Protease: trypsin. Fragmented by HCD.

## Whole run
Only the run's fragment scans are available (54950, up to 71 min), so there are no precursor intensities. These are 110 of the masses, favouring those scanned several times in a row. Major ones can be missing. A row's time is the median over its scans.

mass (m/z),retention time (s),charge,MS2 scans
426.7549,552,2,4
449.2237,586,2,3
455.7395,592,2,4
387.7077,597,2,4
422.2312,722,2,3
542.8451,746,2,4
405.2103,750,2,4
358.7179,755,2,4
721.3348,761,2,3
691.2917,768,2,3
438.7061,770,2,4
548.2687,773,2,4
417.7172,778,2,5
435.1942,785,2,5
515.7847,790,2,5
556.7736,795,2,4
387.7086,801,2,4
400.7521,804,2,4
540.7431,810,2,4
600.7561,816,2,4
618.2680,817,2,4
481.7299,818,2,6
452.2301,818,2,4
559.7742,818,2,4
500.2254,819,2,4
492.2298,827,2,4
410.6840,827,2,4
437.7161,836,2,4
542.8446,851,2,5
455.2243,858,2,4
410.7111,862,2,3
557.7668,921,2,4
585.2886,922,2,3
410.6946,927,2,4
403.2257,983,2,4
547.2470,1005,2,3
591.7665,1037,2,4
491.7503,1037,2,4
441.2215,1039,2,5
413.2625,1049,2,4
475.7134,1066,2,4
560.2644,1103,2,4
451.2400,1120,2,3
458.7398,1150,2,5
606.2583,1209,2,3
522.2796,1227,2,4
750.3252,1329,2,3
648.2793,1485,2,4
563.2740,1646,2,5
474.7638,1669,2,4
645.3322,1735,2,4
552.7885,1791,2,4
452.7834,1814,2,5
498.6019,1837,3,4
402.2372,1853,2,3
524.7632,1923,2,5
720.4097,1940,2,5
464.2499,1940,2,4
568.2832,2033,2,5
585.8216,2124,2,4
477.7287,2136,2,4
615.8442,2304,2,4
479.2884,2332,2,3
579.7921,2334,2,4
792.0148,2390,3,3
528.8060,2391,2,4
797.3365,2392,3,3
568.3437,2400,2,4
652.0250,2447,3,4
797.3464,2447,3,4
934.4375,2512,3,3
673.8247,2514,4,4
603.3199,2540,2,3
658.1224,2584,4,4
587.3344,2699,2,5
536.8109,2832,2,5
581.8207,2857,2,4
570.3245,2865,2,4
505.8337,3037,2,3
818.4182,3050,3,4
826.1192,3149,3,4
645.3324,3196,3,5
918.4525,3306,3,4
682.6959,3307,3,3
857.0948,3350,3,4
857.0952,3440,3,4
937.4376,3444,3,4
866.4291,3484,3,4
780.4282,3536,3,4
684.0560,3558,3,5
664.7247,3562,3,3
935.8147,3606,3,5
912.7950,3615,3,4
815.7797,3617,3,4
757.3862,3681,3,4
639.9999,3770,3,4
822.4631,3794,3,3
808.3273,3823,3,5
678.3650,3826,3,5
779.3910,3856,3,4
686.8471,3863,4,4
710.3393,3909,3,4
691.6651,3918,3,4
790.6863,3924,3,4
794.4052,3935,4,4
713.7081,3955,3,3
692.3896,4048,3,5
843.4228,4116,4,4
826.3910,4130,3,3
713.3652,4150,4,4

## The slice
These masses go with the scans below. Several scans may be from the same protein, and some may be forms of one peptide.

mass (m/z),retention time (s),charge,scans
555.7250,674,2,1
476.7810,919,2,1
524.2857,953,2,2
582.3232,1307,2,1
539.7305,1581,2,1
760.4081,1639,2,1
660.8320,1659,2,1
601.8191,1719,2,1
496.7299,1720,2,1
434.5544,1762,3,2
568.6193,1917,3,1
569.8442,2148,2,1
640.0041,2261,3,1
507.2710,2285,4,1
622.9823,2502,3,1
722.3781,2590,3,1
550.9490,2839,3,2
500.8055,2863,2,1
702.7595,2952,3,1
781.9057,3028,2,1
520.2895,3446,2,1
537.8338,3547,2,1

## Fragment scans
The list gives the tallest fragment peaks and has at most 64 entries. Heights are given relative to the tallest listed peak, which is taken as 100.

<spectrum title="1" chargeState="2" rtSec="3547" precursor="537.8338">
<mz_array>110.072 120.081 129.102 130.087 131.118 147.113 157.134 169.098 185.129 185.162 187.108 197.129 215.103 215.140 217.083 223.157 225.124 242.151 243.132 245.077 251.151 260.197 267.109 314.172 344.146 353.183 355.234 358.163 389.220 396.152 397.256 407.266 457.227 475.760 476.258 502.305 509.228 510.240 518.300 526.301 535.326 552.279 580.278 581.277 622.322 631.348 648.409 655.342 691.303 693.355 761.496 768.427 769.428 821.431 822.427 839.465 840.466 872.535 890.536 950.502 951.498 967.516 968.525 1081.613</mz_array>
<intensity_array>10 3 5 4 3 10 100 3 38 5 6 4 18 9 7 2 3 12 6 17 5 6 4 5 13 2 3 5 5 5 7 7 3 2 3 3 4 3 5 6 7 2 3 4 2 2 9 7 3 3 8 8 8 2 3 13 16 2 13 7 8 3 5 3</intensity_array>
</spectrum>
Candidate: ALEIIQFLK, confident, 99%
Ion assignments: 120.081 [immonium F]; 129.102 [y1-H2O]; 130.087 [y1-NH3]; 147.113 [y1]; 157.134 [a2]; 185.129 [b2]; 215.140 [int LE-CO]; 225.124 [int LE-H2O]; 242.151 [int IQ]; 243.132 [int LE]; 260.197 [y2]; 314.172 [b3]; 355.234 [int IIQ]; 389.220 [int IQF]; 407.266 [y3]; 502.305 [int IIQF]; 518.300 [y4-NH3]; 535.326 [y4]; 648.409 [y5]; 761.496 [y6]; 890.536 [y7]
Another precursor seems to contribute: ALVDELQALEEHLK [z=3] - 397.256 [y3]; 526.301 [y4]; 655.342 [y5]; 768.427 [y6]; 839.465 [y7]

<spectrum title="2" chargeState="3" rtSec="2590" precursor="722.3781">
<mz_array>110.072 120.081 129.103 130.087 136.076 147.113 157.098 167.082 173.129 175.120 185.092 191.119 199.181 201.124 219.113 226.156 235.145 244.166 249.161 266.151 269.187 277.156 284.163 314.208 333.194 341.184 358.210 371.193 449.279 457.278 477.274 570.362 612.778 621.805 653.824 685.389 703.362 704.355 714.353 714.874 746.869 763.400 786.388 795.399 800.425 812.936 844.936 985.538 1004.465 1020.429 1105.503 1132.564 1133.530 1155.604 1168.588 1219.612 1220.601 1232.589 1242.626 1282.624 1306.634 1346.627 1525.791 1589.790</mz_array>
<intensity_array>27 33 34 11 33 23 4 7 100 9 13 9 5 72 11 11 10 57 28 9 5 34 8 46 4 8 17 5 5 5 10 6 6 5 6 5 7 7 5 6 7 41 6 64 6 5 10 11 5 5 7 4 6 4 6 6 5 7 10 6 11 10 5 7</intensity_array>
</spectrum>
Candidate: SILYVPSVSSM[Oxidation]GKDDIVNPK, confident, 99%
Ion assignments: 129.103 [y1-H2O]; 130.087 [y1-NH3]; 136.076 [immonium Y]; 147.113 [y1]; 157.098 [int PS-CO]; 167.082 [int PS-H2O]; 173.129 [a2]; 185.092 [int PS]; 201.124 [b2]; 226.156 [y2-H2O]; 244.166 [y2]; 249.161 [int LY-CO]; 266.151 [int VPS-H2O]; 277.156 [int LY]; 284.163 [int VPS]; 314.208 [b3]; 341.184 [y3-NH3]; 358.210 [y3]; 371.193 [int PSVS]; 449.279 [a4]; 457.278 [y4]; 477.274 [b4]; 570.362 [y5]; 653.824 [y12²⁺]; 685.389 [y6]; 703.362 [y13²⁺]; 714.874 [y14-CH4SO²⁺]; 746.869 [y14²⁺]; 763.400 [y15-CH4SO²⁺]; 786.388 [y15-H2O²⁺]; 795.399 [y15²⁺]; 800.425 [y7]; 812.936 [y16-CH4SO²⁺]; 844.936 [y16²⁺]; 985.538 [y9]; 1132.564 [y10]; 1155.604 [y11-CH4SO]; 1219.612 [y11]; 1306.634 [y12]; 1525.791 [y15-CH4SO]; 1589.790 [y15]

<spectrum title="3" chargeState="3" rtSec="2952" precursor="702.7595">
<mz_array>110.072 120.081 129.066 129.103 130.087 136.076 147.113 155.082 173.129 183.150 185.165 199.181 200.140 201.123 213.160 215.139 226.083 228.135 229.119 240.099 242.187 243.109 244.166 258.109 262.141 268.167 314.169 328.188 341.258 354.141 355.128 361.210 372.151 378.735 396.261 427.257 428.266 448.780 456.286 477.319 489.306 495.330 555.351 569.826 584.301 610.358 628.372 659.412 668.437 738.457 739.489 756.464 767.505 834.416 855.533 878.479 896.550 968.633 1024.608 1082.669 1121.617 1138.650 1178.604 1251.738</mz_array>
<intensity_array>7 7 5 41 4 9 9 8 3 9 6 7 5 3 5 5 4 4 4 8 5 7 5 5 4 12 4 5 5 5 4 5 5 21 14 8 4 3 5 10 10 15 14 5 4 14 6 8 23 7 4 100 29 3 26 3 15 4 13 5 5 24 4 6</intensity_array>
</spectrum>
Candidate: KIVDVLVEQNIVPGIKVDK, confident, 99%
Ion assignments: 129.103 [y1-H2O]; 130.087 [y1-NH3]; 147.113 [y1]; 155.082 [int PG]; 185.165 [int IV-CO]; 200.140 [int NI-CO]; 201.123 [int VE-CO]; 213.160 [int IV]; 228.135 [int NI]; 229.119 [int VE]; 240.099 [int EQ-H2O]; 242.187 [b2]; 243.109 [int QN]; 258.109 [int EQ]; 262.141 [y2]; 268.167 [int PGI]; 328.188 [int IVD]; 341.258 [b3]; 354.141 [int EQN-H2O]; 361.210 [y3]; 372.151 [int EQN]; 378.735 [y7²⁺]; 396.261 [int PGIK]; 427.257 [int IVDV]; 428.266 [y8²⁺]; 448.780 [b8²⁺]; 456.286 [b4]; 489.306 [y4]; 495.330 [int PGIKV]; 555.351 [b5]; 569.826 [b10²⁺]; 610.358 [int PGIKVD]; 659.412 [y6]; 668.437 [b6]; 738.457 [y7-H2O]; 756.464 [y7]; 767.505 [b7]; 855.533 [y8]; 896.550 [b8]; 1024.608 [b9]; 1082.669 [y10]; 1121.617 [b10-NH3]; 1138.650 [b10]; 1251.738 [b11]

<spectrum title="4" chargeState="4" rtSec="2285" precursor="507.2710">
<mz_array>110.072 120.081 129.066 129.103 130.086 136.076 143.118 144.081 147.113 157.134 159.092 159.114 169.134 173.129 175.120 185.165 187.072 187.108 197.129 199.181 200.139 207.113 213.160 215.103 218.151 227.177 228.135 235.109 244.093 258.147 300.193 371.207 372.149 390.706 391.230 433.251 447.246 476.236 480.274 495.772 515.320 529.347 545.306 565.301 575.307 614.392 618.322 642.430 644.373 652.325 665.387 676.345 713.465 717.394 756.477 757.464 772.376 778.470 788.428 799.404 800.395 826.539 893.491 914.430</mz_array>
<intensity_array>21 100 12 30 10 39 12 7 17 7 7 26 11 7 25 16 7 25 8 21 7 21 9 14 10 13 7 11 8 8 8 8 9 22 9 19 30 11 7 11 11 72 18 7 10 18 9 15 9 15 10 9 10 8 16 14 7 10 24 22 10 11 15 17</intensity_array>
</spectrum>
Candidate: KGGTEHLGLPVFNTVEEAK, confident, 99%
Ion assignments: 110.072 [immonium H]; 120.081 [immonium F]; 129.103 [y1-H2O]; 130.086 [y1-NH3]; 147.113 [y1]; 200.139 [y2-H2O]; 218.151 [y2]; 390.706 [b8²⁺]; 447.246 [b9²⁺]; 476.236 [y4]; 495.772 [b10²⁺]; 545.306 [b11²⁺]; 575.307 [y5]; 676.345 [y6]; 717.394 [b14-H2O²⁺]; 772.376 [y7-H2O]; 893.491 [b9]

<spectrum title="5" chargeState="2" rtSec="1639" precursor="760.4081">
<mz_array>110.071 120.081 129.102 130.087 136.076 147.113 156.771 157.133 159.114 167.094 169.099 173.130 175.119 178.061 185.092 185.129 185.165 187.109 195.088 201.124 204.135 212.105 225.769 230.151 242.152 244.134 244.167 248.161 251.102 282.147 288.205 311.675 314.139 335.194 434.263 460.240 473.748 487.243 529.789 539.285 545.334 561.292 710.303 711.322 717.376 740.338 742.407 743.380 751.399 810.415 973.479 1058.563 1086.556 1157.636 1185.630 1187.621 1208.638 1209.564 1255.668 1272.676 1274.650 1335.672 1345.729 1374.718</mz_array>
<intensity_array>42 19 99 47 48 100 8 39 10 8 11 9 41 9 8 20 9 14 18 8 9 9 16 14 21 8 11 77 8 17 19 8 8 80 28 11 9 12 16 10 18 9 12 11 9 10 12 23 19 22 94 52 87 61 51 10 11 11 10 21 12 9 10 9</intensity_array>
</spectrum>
Candidate: ALGAPRDEYIVSTK, confident, 99%
Ion assignments: 129.102 [y1-H2O]; 130.087 [y1-NH3]; 136.076 [immonium Y]; 147.113 [y1]; 157.133 [a2]; 159.114 [int VS-CO]; 169.099 [int AP]; 185.129 [b2]; 187.109 [int VS]; 230.151 [y2-H2O]; 242.152 [b3]; 248.161 [y2]; 335.194 [y3]; 434.263 [y4]; 487.243 [b9²⁺]; 751.399 [p-H2O²⁺]; 810.415 [b8]; 973.479 [b9]; 1058.563 [a10]; 1086.556 [b10]; 1157.636 [a11]; 1185.630 [b11]; 1272.676 [b12]

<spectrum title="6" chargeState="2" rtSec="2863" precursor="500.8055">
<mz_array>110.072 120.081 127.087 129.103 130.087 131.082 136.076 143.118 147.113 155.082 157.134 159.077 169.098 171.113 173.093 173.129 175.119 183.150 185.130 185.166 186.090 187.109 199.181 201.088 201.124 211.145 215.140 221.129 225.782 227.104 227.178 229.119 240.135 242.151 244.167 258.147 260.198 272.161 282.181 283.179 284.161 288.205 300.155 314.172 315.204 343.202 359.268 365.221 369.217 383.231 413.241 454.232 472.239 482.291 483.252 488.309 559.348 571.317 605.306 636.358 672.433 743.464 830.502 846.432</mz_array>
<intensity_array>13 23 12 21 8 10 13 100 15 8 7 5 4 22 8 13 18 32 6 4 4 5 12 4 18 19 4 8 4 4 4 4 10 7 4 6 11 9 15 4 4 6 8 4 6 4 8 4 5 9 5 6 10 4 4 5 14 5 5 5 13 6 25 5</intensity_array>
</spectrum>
Candidate: GISALAEVLK, possible, 50%; else GISAIAEVLK, possible, 50%
Ion assignments (first sequence): 129.103 [y1-H2O]; 130.087 [y1-NH3]; 143.118 [a2]; 147.113 [y1]; 171.113 [b2]; 240.135 [b3-H2O]; 258.147 [b3]; 260.198 [y2]; 272.161 [int ISA]; 300.155 [int AEV]; 314.172 [int LAE]; 343.202 [int SALA]; 359.268 [y3]; 413.241 [int LAEV]; 488.309 [y4]; 559.348 [y5]; 672.433 [y6]; 743.464 [y7]; 830.502 [y8]

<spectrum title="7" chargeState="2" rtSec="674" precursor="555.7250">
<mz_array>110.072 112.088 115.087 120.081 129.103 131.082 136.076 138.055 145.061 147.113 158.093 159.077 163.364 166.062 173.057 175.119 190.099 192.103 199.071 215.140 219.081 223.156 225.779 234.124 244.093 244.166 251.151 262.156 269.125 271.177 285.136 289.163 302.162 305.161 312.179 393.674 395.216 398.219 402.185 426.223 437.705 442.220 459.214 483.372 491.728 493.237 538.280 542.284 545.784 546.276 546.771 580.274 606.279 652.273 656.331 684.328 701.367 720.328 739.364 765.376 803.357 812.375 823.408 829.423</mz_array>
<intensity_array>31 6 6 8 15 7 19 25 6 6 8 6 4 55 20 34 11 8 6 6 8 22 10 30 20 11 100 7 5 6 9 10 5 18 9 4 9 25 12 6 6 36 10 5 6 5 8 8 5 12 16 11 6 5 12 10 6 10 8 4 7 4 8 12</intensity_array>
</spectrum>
Candidate: DGAM[Oxidation]NFM[Oxidation]HR, confident, 99%
Protein: Catalase (CAT3, A0A3B6QCE4)
Ion assignments: 110.072 [immonium H]; 112.088 [immonium R-NH3]; 120.081 [immonium F]; 145.061 [a2]; 158.093 [y1-NH3]; 173.057 [b2]; 175.119 [y1]; 244.093 [b3]; 312.179 [y2]; 395.216 [y3-CH4SO]; 459.214 [y3]; 542.284 [y4-CH4SO]; 606.279 [y4]; 656.331 [y5-CH4SO]; 720.328 [y5]

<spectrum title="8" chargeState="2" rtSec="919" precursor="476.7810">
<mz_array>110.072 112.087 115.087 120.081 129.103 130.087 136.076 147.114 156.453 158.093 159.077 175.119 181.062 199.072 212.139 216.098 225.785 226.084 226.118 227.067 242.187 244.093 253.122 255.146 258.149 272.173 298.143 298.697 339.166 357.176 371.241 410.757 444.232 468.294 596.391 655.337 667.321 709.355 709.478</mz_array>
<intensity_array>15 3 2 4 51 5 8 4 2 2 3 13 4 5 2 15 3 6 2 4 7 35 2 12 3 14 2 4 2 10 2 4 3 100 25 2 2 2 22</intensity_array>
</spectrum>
Candidate: NELKPVPR, confident, 99%
Ion assignments: 112.087 [immonium R-NH3]; 158.093 [y1-NH3]; 175.119 [y1]; 216.098 [a2]; 226.084 [b2-H2O]; 227.067 [b2-NH3]; 242.187 [int LK]; 244.093 [b2]; 255.146 [y2-NH3]; 272.173 [y2]; 298.697 [y5²⁺]; 339.166 [b3-H2O]; 357.176 [b3]; 371.241 [y3]; 410.757 [y7-H2O²⁺]; 468.294 [y4]; 596.391 [y5]; 709.478 [y6]

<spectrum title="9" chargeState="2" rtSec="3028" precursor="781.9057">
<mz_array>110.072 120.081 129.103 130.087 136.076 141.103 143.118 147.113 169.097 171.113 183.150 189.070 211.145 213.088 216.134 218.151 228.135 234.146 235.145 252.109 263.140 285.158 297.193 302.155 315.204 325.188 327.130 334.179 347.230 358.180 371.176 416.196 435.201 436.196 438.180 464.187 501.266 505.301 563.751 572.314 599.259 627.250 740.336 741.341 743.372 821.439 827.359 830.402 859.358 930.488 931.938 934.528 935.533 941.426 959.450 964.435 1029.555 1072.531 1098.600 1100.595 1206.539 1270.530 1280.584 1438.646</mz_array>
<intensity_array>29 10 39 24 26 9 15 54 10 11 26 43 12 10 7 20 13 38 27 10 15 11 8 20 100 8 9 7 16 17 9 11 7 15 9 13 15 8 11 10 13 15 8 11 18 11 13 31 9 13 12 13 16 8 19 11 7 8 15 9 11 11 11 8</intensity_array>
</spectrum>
Candidate: VYAEAVNEVLDAAAK, confident, 99%
Ion assignments: 129.103 [y1-H2O]; 130.087 [y1-NH3]; 136.076 [immonium Y]; 147.113 [y1]; 218.151 [y2]; 235.145 [a2]; 263.140 [b2]; 334.179 [b3]; 930.488 [y9]; 1029.555 [y10]; 1100.595 [y11]

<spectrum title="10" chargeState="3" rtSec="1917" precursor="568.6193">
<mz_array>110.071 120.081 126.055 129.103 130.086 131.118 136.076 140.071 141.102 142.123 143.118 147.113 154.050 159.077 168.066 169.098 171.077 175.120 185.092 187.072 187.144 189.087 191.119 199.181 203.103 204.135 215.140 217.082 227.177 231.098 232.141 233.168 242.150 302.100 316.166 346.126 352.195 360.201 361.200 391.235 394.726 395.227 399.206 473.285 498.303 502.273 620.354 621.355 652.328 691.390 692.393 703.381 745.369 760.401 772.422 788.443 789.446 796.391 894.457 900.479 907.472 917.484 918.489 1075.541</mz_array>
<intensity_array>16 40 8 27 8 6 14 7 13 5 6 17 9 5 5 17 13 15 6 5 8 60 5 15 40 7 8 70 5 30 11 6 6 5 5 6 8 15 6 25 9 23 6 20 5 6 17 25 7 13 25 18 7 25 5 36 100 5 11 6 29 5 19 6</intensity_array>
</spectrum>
Candidate: LTDADLEELRQSEGK, probable, 90%
Ion assignments: 129.103 [y1-H2O]; 130.086 [y1-NH3]; 147.113 [y1]; 187.144 [a2]; 204.135 [y2]; 215.140 [b2]; 652.328 [y11²⁺]; 745.369 [y13²⁺]; 1075.541 [y9]
Another precursor seems to contribute: SEEPAFLQGR [z=2] - 175.120 [y1]; 217.082 [b2]; 232.141 [y2]; 346.126 [b3]; 360.201 [y3]; 473.285 [y4]; 620.354 [y5]; 691.390 [y6]; 788.443 [y7]; 917.484 [y8]

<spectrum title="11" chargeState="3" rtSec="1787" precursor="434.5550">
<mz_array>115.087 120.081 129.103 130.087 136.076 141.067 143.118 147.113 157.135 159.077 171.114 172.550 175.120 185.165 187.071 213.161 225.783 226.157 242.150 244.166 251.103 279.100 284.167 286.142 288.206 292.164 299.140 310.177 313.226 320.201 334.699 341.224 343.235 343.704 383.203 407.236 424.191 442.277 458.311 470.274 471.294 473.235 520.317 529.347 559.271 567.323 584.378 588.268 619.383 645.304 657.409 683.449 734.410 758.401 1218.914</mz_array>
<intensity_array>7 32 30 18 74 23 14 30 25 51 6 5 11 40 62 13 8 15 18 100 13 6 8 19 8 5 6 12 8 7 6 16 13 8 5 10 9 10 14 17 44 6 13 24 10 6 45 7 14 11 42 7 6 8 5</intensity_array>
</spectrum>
Candidate: AIREPFDYYK, confident, 99%
Ion assignments: 120.081 [immonium F]; 129.103 [y1-H2O]; 130.087 [y1-NH3]; 136.076 [immonium Y]; 147.113 [y1]; 157.135 [a2]; 284.167 [b5²⁺]; 292.164 [y2-H2O]; 310.177 [y2]; 383.203 [int REP]; 442.277 [a4]; 470.274 [b4]; 559.271 [y8²⁺]; 567.323 [b5]; 588.268 [y4]

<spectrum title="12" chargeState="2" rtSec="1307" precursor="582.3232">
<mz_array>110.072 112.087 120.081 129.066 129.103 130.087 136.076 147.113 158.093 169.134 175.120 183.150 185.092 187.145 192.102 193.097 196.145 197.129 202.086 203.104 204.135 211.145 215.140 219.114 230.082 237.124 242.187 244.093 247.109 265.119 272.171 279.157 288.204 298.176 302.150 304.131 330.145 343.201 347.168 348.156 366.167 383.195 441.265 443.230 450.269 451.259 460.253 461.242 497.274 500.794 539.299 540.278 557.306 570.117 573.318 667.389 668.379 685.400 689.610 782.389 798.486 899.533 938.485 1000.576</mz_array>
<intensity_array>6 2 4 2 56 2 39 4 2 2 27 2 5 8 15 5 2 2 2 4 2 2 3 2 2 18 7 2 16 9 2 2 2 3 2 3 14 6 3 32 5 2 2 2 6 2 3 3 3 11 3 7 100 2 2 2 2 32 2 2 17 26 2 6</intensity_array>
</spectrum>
Candidate: YTTLKPLGDR, confident, 99%
Ion assignments: 112.087 [immonium R-NH3]; 136.076 [immonium Y]; 158.093 [y1-NH3]; 175.120 [y1]; 183.150 [int PL-CO]; 185.092 [int TT-H2O]; 187.145 [int TL-CO]; 197.129 [int TL-H2O]; 203.104 [int TT]; 211.145 [int PL]; 215.140 [int TL]; 237.124 [a2]; 242.187 [int LK]; 247.109 [b2-H2O]; 265.119 [b2]; 279.157 [y5²⁺]; 330.145 [y3-NH3]; 343.201 [y6²⁺]; 347.168 [y3]; 348.156 [b3-H2O]; 366.167 [b3]; 383.195 [int PLGD]; 441.265 [y8-H2O²⁺]; 443.230 [y4-NH3]; 450.269 [y8²⁺]; 460.253 [y4]; 461.242 [b4-H2O]; 500.794 [y9²⁺]; 539.299 [y5-H2O]; 540.278 [y5-NH3]; 557.306 [y5]; 573.318 [p-H2O²⁺]; 667.389 [y6-H2O]; 668.379 [y6-NH3]; 685.400 [y6]; 798.486 [y7]; 899.533 [y8]; 1000.576 [y9]

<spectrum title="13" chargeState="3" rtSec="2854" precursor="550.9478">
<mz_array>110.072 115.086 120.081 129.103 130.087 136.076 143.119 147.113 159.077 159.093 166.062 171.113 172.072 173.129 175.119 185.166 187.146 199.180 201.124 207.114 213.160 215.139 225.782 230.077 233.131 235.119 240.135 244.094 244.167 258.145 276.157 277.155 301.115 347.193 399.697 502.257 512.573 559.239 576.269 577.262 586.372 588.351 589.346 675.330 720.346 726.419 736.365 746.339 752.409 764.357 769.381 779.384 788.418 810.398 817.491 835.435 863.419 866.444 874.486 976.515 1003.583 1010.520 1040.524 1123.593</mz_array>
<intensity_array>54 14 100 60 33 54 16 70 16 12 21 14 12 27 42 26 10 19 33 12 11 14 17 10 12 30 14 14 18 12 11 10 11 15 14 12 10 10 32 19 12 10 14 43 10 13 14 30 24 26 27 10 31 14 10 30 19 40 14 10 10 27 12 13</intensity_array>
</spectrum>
Candidate: not identified

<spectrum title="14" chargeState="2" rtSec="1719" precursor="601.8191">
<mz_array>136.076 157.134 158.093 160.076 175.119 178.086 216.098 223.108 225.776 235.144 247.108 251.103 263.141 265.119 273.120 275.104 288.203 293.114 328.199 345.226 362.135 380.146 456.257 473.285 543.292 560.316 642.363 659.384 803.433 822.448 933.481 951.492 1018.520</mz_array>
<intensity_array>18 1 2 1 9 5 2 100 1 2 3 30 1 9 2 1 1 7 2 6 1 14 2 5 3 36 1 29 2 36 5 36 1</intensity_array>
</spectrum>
Candidate: IASQSDAIELR, probable, 90%
Ion assignments: 157.134 [a2]; 158.093 [y1-NH3]; 175.119 [y1]; 288.203 [y2]; 803.433 [y7]; 1018.520 [y9]

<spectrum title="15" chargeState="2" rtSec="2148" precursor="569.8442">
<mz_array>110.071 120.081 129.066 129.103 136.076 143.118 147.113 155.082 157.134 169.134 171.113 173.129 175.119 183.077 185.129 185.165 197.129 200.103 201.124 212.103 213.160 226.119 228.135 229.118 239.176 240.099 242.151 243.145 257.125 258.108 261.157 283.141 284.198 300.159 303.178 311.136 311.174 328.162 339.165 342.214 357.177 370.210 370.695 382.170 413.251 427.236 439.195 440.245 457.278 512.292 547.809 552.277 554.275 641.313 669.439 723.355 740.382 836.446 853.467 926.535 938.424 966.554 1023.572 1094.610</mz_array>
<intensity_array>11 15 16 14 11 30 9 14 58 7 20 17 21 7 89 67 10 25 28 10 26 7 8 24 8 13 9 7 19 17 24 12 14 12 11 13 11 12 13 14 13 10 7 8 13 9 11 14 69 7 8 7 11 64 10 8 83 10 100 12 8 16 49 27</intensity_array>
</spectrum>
Candidate: LVEQVLPVNK, confident, 99%
Ion assignments: 129.103 [y1-H2O]; 147.113 [y1]; 185.165 [a2]; 213.160 [b2]; 243.145 [y2-H2O]; 261.157 [y2]; 342.214 [y3-H2O]; 457.278 [y4]; 926.535 [y8]
Another precursor seems to contribute: IAVQAGAAGIIVSNHGAR [z=3] - 175.119 [y1]; 185.129 [b2]; 284.198 [b3]; 303.178 [y3]; 641.313 [y6]; 740.382 [y7]; 853.467 [y8]; 966.554 [y9]; 1023.572 [y10]; 1094.610 [y11]

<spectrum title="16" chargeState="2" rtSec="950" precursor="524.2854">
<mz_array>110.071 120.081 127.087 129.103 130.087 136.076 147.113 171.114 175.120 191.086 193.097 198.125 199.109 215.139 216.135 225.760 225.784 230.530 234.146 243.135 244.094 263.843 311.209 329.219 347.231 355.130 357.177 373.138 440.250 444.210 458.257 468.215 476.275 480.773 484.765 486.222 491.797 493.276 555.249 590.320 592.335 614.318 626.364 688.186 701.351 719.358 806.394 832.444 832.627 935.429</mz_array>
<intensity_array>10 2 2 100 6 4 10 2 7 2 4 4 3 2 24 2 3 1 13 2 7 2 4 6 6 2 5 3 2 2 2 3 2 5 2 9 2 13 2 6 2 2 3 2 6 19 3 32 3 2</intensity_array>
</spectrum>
Candidate: SKIENELSK, confident, 98%
Ion assignments: 129.103 [y1-H2O]; 130.087 [y1-NH3]; 147.113 [y1]; 198.125 [b2-H2O]; 199.109 [b2-NH3]; 215.139 [int IE-CO]; 216.135 [b2]; 234.146 [y2]; 243.135 [int IE]; 244.094 [int EN]; 311.209 [b3-H2O]; 329.219 [b3]; 347.231 [y3]; 357.177 [int IEN]; 373.138 [int ENE]; 440.250 [b4-H2O]; 444.210 [int NELS]; 476.275 [y4]; 480.773 [y8²⁺]; 486.222 [int IENE]; 590.320 [y5]; 701.351 [b6]; 719.358 [y6]; 832.444 [y7]

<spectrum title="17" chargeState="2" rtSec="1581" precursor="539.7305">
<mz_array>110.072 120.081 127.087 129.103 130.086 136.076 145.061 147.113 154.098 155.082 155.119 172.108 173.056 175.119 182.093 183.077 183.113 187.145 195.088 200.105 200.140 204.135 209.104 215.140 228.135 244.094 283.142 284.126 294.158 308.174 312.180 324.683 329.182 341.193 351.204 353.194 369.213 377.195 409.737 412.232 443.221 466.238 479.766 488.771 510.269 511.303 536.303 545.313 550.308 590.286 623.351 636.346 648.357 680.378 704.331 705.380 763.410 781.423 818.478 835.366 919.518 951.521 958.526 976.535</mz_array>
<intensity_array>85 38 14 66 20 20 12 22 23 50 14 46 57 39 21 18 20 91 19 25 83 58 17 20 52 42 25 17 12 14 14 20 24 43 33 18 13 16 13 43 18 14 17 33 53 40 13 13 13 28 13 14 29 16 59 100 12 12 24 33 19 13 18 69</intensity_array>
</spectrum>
Relative to scan 7, this peptide measures about 31.99 Da lighter. Recurring here: scan 7's b2, b3, y1 and y2.
Candidate: DGAMNFMHR, confident, 99%
Protein: Catalase (CAT3, A0A3B6QCE4)
Ion assignments: 110.072 [immonium H]; 120.081 [immonium F]; 145.061 [a2]; 173.056 [b2]; 175.119 [y1]; 244.094 [b3]; 312.180 [y2]; 443.221 [y3]; 590.286 [y4]; 704.331 [y5]; 835.366 [y6]
Another precursor seems to contribute: QATINIGTIGHVAHGK [z=3] - 147.113 [y1]; 200.105 [b2]; 204.135 [y2]; 341.193 [y3]; 412.232 [y4]; 511.303 [y5]; 648.357 [y6]; 705.380 [y7]; 919.518 [y9]; 976.535 [y10]

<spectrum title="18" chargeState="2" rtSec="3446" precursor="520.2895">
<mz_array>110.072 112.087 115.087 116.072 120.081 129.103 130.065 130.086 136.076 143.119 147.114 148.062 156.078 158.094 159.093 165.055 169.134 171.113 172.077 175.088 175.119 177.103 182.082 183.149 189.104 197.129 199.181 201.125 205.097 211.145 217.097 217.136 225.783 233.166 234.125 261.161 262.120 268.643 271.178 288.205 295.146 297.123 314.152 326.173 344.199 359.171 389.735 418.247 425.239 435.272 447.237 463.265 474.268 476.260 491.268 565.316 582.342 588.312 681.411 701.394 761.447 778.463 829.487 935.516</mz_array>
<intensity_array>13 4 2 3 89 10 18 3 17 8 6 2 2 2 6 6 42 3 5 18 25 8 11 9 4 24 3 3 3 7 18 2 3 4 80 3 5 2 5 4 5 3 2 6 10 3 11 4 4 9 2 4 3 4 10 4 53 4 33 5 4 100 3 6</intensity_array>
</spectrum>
Candidate: NFPVFFIR, confident, 99%
Protein: Catalase (CAT3, A0A3B6QCE4)
Ion assignments: 112.087 [immonium R-NH3]; 120.081 [immonium F]; 158.094 [y1-NH3]; 169.134 [int PV-CO]; 175.119 [y1]; 197.129 [int PV]; 233.166 [int FI-CO]; 234.125 [a2]; 261.161 [int FI]; 262.120 [b2]; 271.178 [y2-NH3]; 288.205 [y2]; 295.146 [int FF]; 344.199 [int FPV]; 359.171 [b3]; 389.735 [y6²⁺]; 418.247 [y3-NH3]; 435.272 [y3]; 463.265 [y7²⁺]; 491.268 [int FPVF]; 565.316 [y4-NH3]; 582.342 [y4]; 681.411 [y5]; 778.463 [y6]

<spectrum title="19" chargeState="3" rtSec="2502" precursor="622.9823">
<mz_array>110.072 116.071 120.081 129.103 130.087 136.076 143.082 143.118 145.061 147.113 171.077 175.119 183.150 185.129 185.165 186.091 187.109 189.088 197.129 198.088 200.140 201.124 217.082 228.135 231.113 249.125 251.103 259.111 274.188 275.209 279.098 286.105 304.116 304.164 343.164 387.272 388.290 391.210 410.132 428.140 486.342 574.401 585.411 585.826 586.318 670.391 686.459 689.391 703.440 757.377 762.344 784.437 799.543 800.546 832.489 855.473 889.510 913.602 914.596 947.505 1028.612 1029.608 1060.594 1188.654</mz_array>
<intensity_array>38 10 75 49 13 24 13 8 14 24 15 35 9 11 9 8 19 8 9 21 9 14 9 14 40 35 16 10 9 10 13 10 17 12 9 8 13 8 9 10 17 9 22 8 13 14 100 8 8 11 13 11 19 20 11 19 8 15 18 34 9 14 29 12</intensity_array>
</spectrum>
Candidate: EFSTDVQIDEESVLKK, confident, 99%
Ion assignments: 120.081 [immonium F]; 129.103 [y1-H2O]; 130.087 [y1-NH3]; 147.113 [y1]; 249.125 [a2]; 259.111 [b2-H2O]; 275.209 [y2]; 286.105 [int STD-H2O]; 304.116 [int STD]; 343.164 [int DVQ]; 388.290 [y3]; 574.401 [y5]; 585.826 [y10-H2O²⁺]; 586.318 [y10-NH3²⁺]; 703.440 [y6]; 832.489 [y7]; 947.505 [y8]; 1060.594 [y9]; 1188.654 [y10]

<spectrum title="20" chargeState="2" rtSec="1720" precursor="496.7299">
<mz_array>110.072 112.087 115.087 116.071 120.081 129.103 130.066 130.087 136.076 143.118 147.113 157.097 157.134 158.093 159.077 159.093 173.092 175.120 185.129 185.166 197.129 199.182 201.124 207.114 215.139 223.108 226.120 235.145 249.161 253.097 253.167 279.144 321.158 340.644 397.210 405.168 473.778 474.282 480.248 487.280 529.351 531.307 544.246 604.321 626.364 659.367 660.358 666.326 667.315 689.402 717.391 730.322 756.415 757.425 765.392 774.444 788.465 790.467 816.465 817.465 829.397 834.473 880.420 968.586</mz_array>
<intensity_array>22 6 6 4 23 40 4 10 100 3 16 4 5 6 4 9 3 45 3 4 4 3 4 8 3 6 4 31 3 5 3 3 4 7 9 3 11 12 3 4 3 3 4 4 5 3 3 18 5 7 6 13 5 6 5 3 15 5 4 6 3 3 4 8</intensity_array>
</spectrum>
Candidate: YVWM[Oxidation]SYK, confident, 99%
Ion assignments: 129.103 [y1-H2O]; 130.087 [y1-NH3]; 136.076 [immonium Y]; 147.113 [y1]; 159.093 [immonium W]; 235.145 [a2]; 397.210 [y3]; 480.248 [y4-CH4SO]; 544.246 [y4]; 666.326 [y5-CH4SO]; 730.322 [y5]; 765.392 [y6-CH4SO]; 829.397 [y6]

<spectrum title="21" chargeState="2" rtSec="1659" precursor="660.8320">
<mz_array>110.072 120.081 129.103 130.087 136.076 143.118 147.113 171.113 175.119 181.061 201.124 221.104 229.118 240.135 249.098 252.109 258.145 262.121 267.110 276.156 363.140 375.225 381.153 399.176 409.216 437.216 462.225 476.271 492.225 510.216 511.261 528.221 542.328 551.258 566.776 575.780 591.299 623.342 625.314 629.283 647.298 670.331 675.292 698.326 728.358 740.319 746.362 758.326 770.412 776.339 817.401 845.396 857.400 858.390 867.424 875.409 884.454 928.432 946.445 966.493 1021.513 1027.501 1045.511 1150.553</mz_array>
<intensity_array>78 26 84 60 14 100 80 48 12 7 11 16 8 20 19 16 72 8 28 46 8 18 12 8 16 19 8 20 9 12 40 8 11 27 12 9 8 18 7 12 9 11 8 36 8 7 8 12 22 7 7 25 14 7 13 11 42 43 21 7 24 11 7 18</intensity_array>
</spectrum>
Candidate: AVQ[Deamidated]HNFFTVEK, confident, 99%
Ion assignments: 110.072 [immonium H]; 120.081 [immonium F]; 129.103 [y1-H2O]; 130.087 [y1-NH3]; 143.118 [a2]; 147.113 [y1]; 171.113 [b2]; 201.124 [int TV]; 229.118 [int VQ[Deamidated]]; 252.109 [int HN]; 258.145 [y2-H2O]; 262.121 [int NF]; 267.110 [int Q[Deamidated]H]; 276.156 [y2]; 375.225 [y3]; 381.153 [int Q[Deamidated]HN]; 399.176 [int HNF]; 437.216 [b4]; 476.271 [y4]; 511.261 [y8²⁺]; 528.221 [int Q[Deamidated]HNF]; 551.258 [b5]; 566.776 [y9-H2O²⁺]; 575.780 [y9²⁺]; 623.342 [y5]; 625.314 [y10²⁺]; 670.331 [a6]; 698.326 [b6]; 770.412 [y6]; 817.401 [a7]; 845.396 [b7]; 867.424 [y7-NH3]; 884.454 [y7]; 928.432 [b8-H2O]; 946.445 [b8]; 1021.513 [y8]; 1027.501 [b9-H2O]; 1045.511 [b9]; 1150.553 [y9]

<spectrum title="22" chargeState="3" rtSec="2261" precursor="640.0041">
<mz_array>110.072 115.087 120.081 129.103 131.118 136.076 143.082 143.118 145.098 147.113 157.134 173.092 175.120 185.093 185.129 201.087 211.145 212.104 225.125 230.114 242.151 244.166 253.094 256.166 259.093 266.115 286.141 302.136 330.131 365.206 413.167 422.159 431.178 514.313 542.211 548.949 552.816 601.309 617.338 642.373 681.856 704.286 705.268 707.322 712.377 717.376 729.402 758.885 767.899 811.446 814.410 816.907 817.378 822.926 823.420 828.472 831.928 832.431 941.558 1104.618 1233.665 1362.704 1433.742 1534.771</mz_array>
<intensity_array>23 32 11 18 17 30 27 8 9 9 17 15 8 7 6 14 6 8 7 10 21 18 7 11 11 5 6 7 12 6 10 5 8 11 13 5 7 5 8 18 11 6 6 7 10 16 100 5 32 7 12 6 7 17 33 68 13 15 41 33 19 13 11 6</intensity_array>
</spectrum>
Candidate: AAIQTAEEYLVSQNRPK, confident, 99%
Ion assignments: 115.087 [a2]; 129.103 [y1-H2O]; 136.076 [immonium Y]; 143.082 [b2]; 145.098 [int TA-CO]; 147.113 [y1]; 157.134 [int AI-CO]; 173.092 [int TA]; 185.129 [int AI]; 201.087 [int AE]; 212.104 [int QT-H2O]; 230.114 [int QT]; 242.151 [int IQ]; 244.166 [y2]; 256.166 [b3]; 259.093 [int EE]; 302.136 [int TAE]; 330.131 [int AEE]; 365.206 [y6²⁺]; 422.159 [int EEY]; 431.178 [int TAEE]; 514.313 [y4]; 552.816 [y9²⁺]; 617.338 [y10²⁺]; 642.373 [y5]; 681.856 [y11²⁺]; 712.377 [y6-NH3]; 717.376 [y12²⁺]; 729.402 [y6]; 767.899 [y13²⁺]; 811.446 [y7-NH3]; 822.926 [y14-H2O²⁺]; 823.420 [y14-NH3²⁺]; 828.472 [y7]; 831.928 [y14²⁺]; 832.431 [y14²⁺ iso1]; 941.558 [y8]; 1104.618 [y9]; 1233.665 [y10]; 1362.704 [y11]; 1433.742 [y12]

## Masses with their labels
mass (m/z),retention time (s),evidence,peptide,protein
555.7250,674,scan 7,DGAM[Oxidation]NFM[Oxidation]HR,CAT3
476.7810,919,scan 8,NELKPVPR,-
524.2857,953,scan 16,SKIENELSK,-
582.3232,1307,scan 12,YTTLKPLGDR,-
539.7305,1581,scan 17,DGAMNFMHR,CAT3
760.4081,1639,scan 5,ALGAPRDEYIVSTK,-
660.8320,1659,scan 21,AVQ[Deamidated]HNFFTVEK,-
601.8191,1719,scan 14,IASQSDAIELR,-
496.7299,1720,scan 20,YVWM[Oxidation]SYK,-
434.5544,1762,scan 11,AIREPFDYYK,-
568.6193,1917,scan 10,LTDADLEELRQSEGK,-
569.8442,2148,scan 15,LVEQVLPVNK,-
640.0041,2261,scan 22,AAIQTAEEYLVSQNRPK,-
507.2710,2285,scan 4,KGGTEHLGLPVFNTVEEAK,-
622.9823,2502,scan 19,EFSTDVQIDEESVLKK,-
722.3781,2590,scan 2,SILYVPSVSSM[Oxidation]GKDDIVNPK,-
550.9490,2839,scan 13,unassigned,-
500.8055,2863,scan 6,GISALAEVLK (I or L uncertain),-
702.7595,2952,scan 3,KIVDVLVEQNIVPGIKVDK,-
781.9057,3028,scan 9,VYAEAVNEVLDAAAK,-
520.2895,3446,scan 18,NFPVFFIR,CAT3
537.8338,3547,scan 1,ALEIIQFLK,-

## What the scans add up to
- Scans 7, 17 and 18: 2 peptides of Catalase (CAT3, A0A3B6QCE4). These scans cover residues 139-146 and 378-386 of its 494 residues.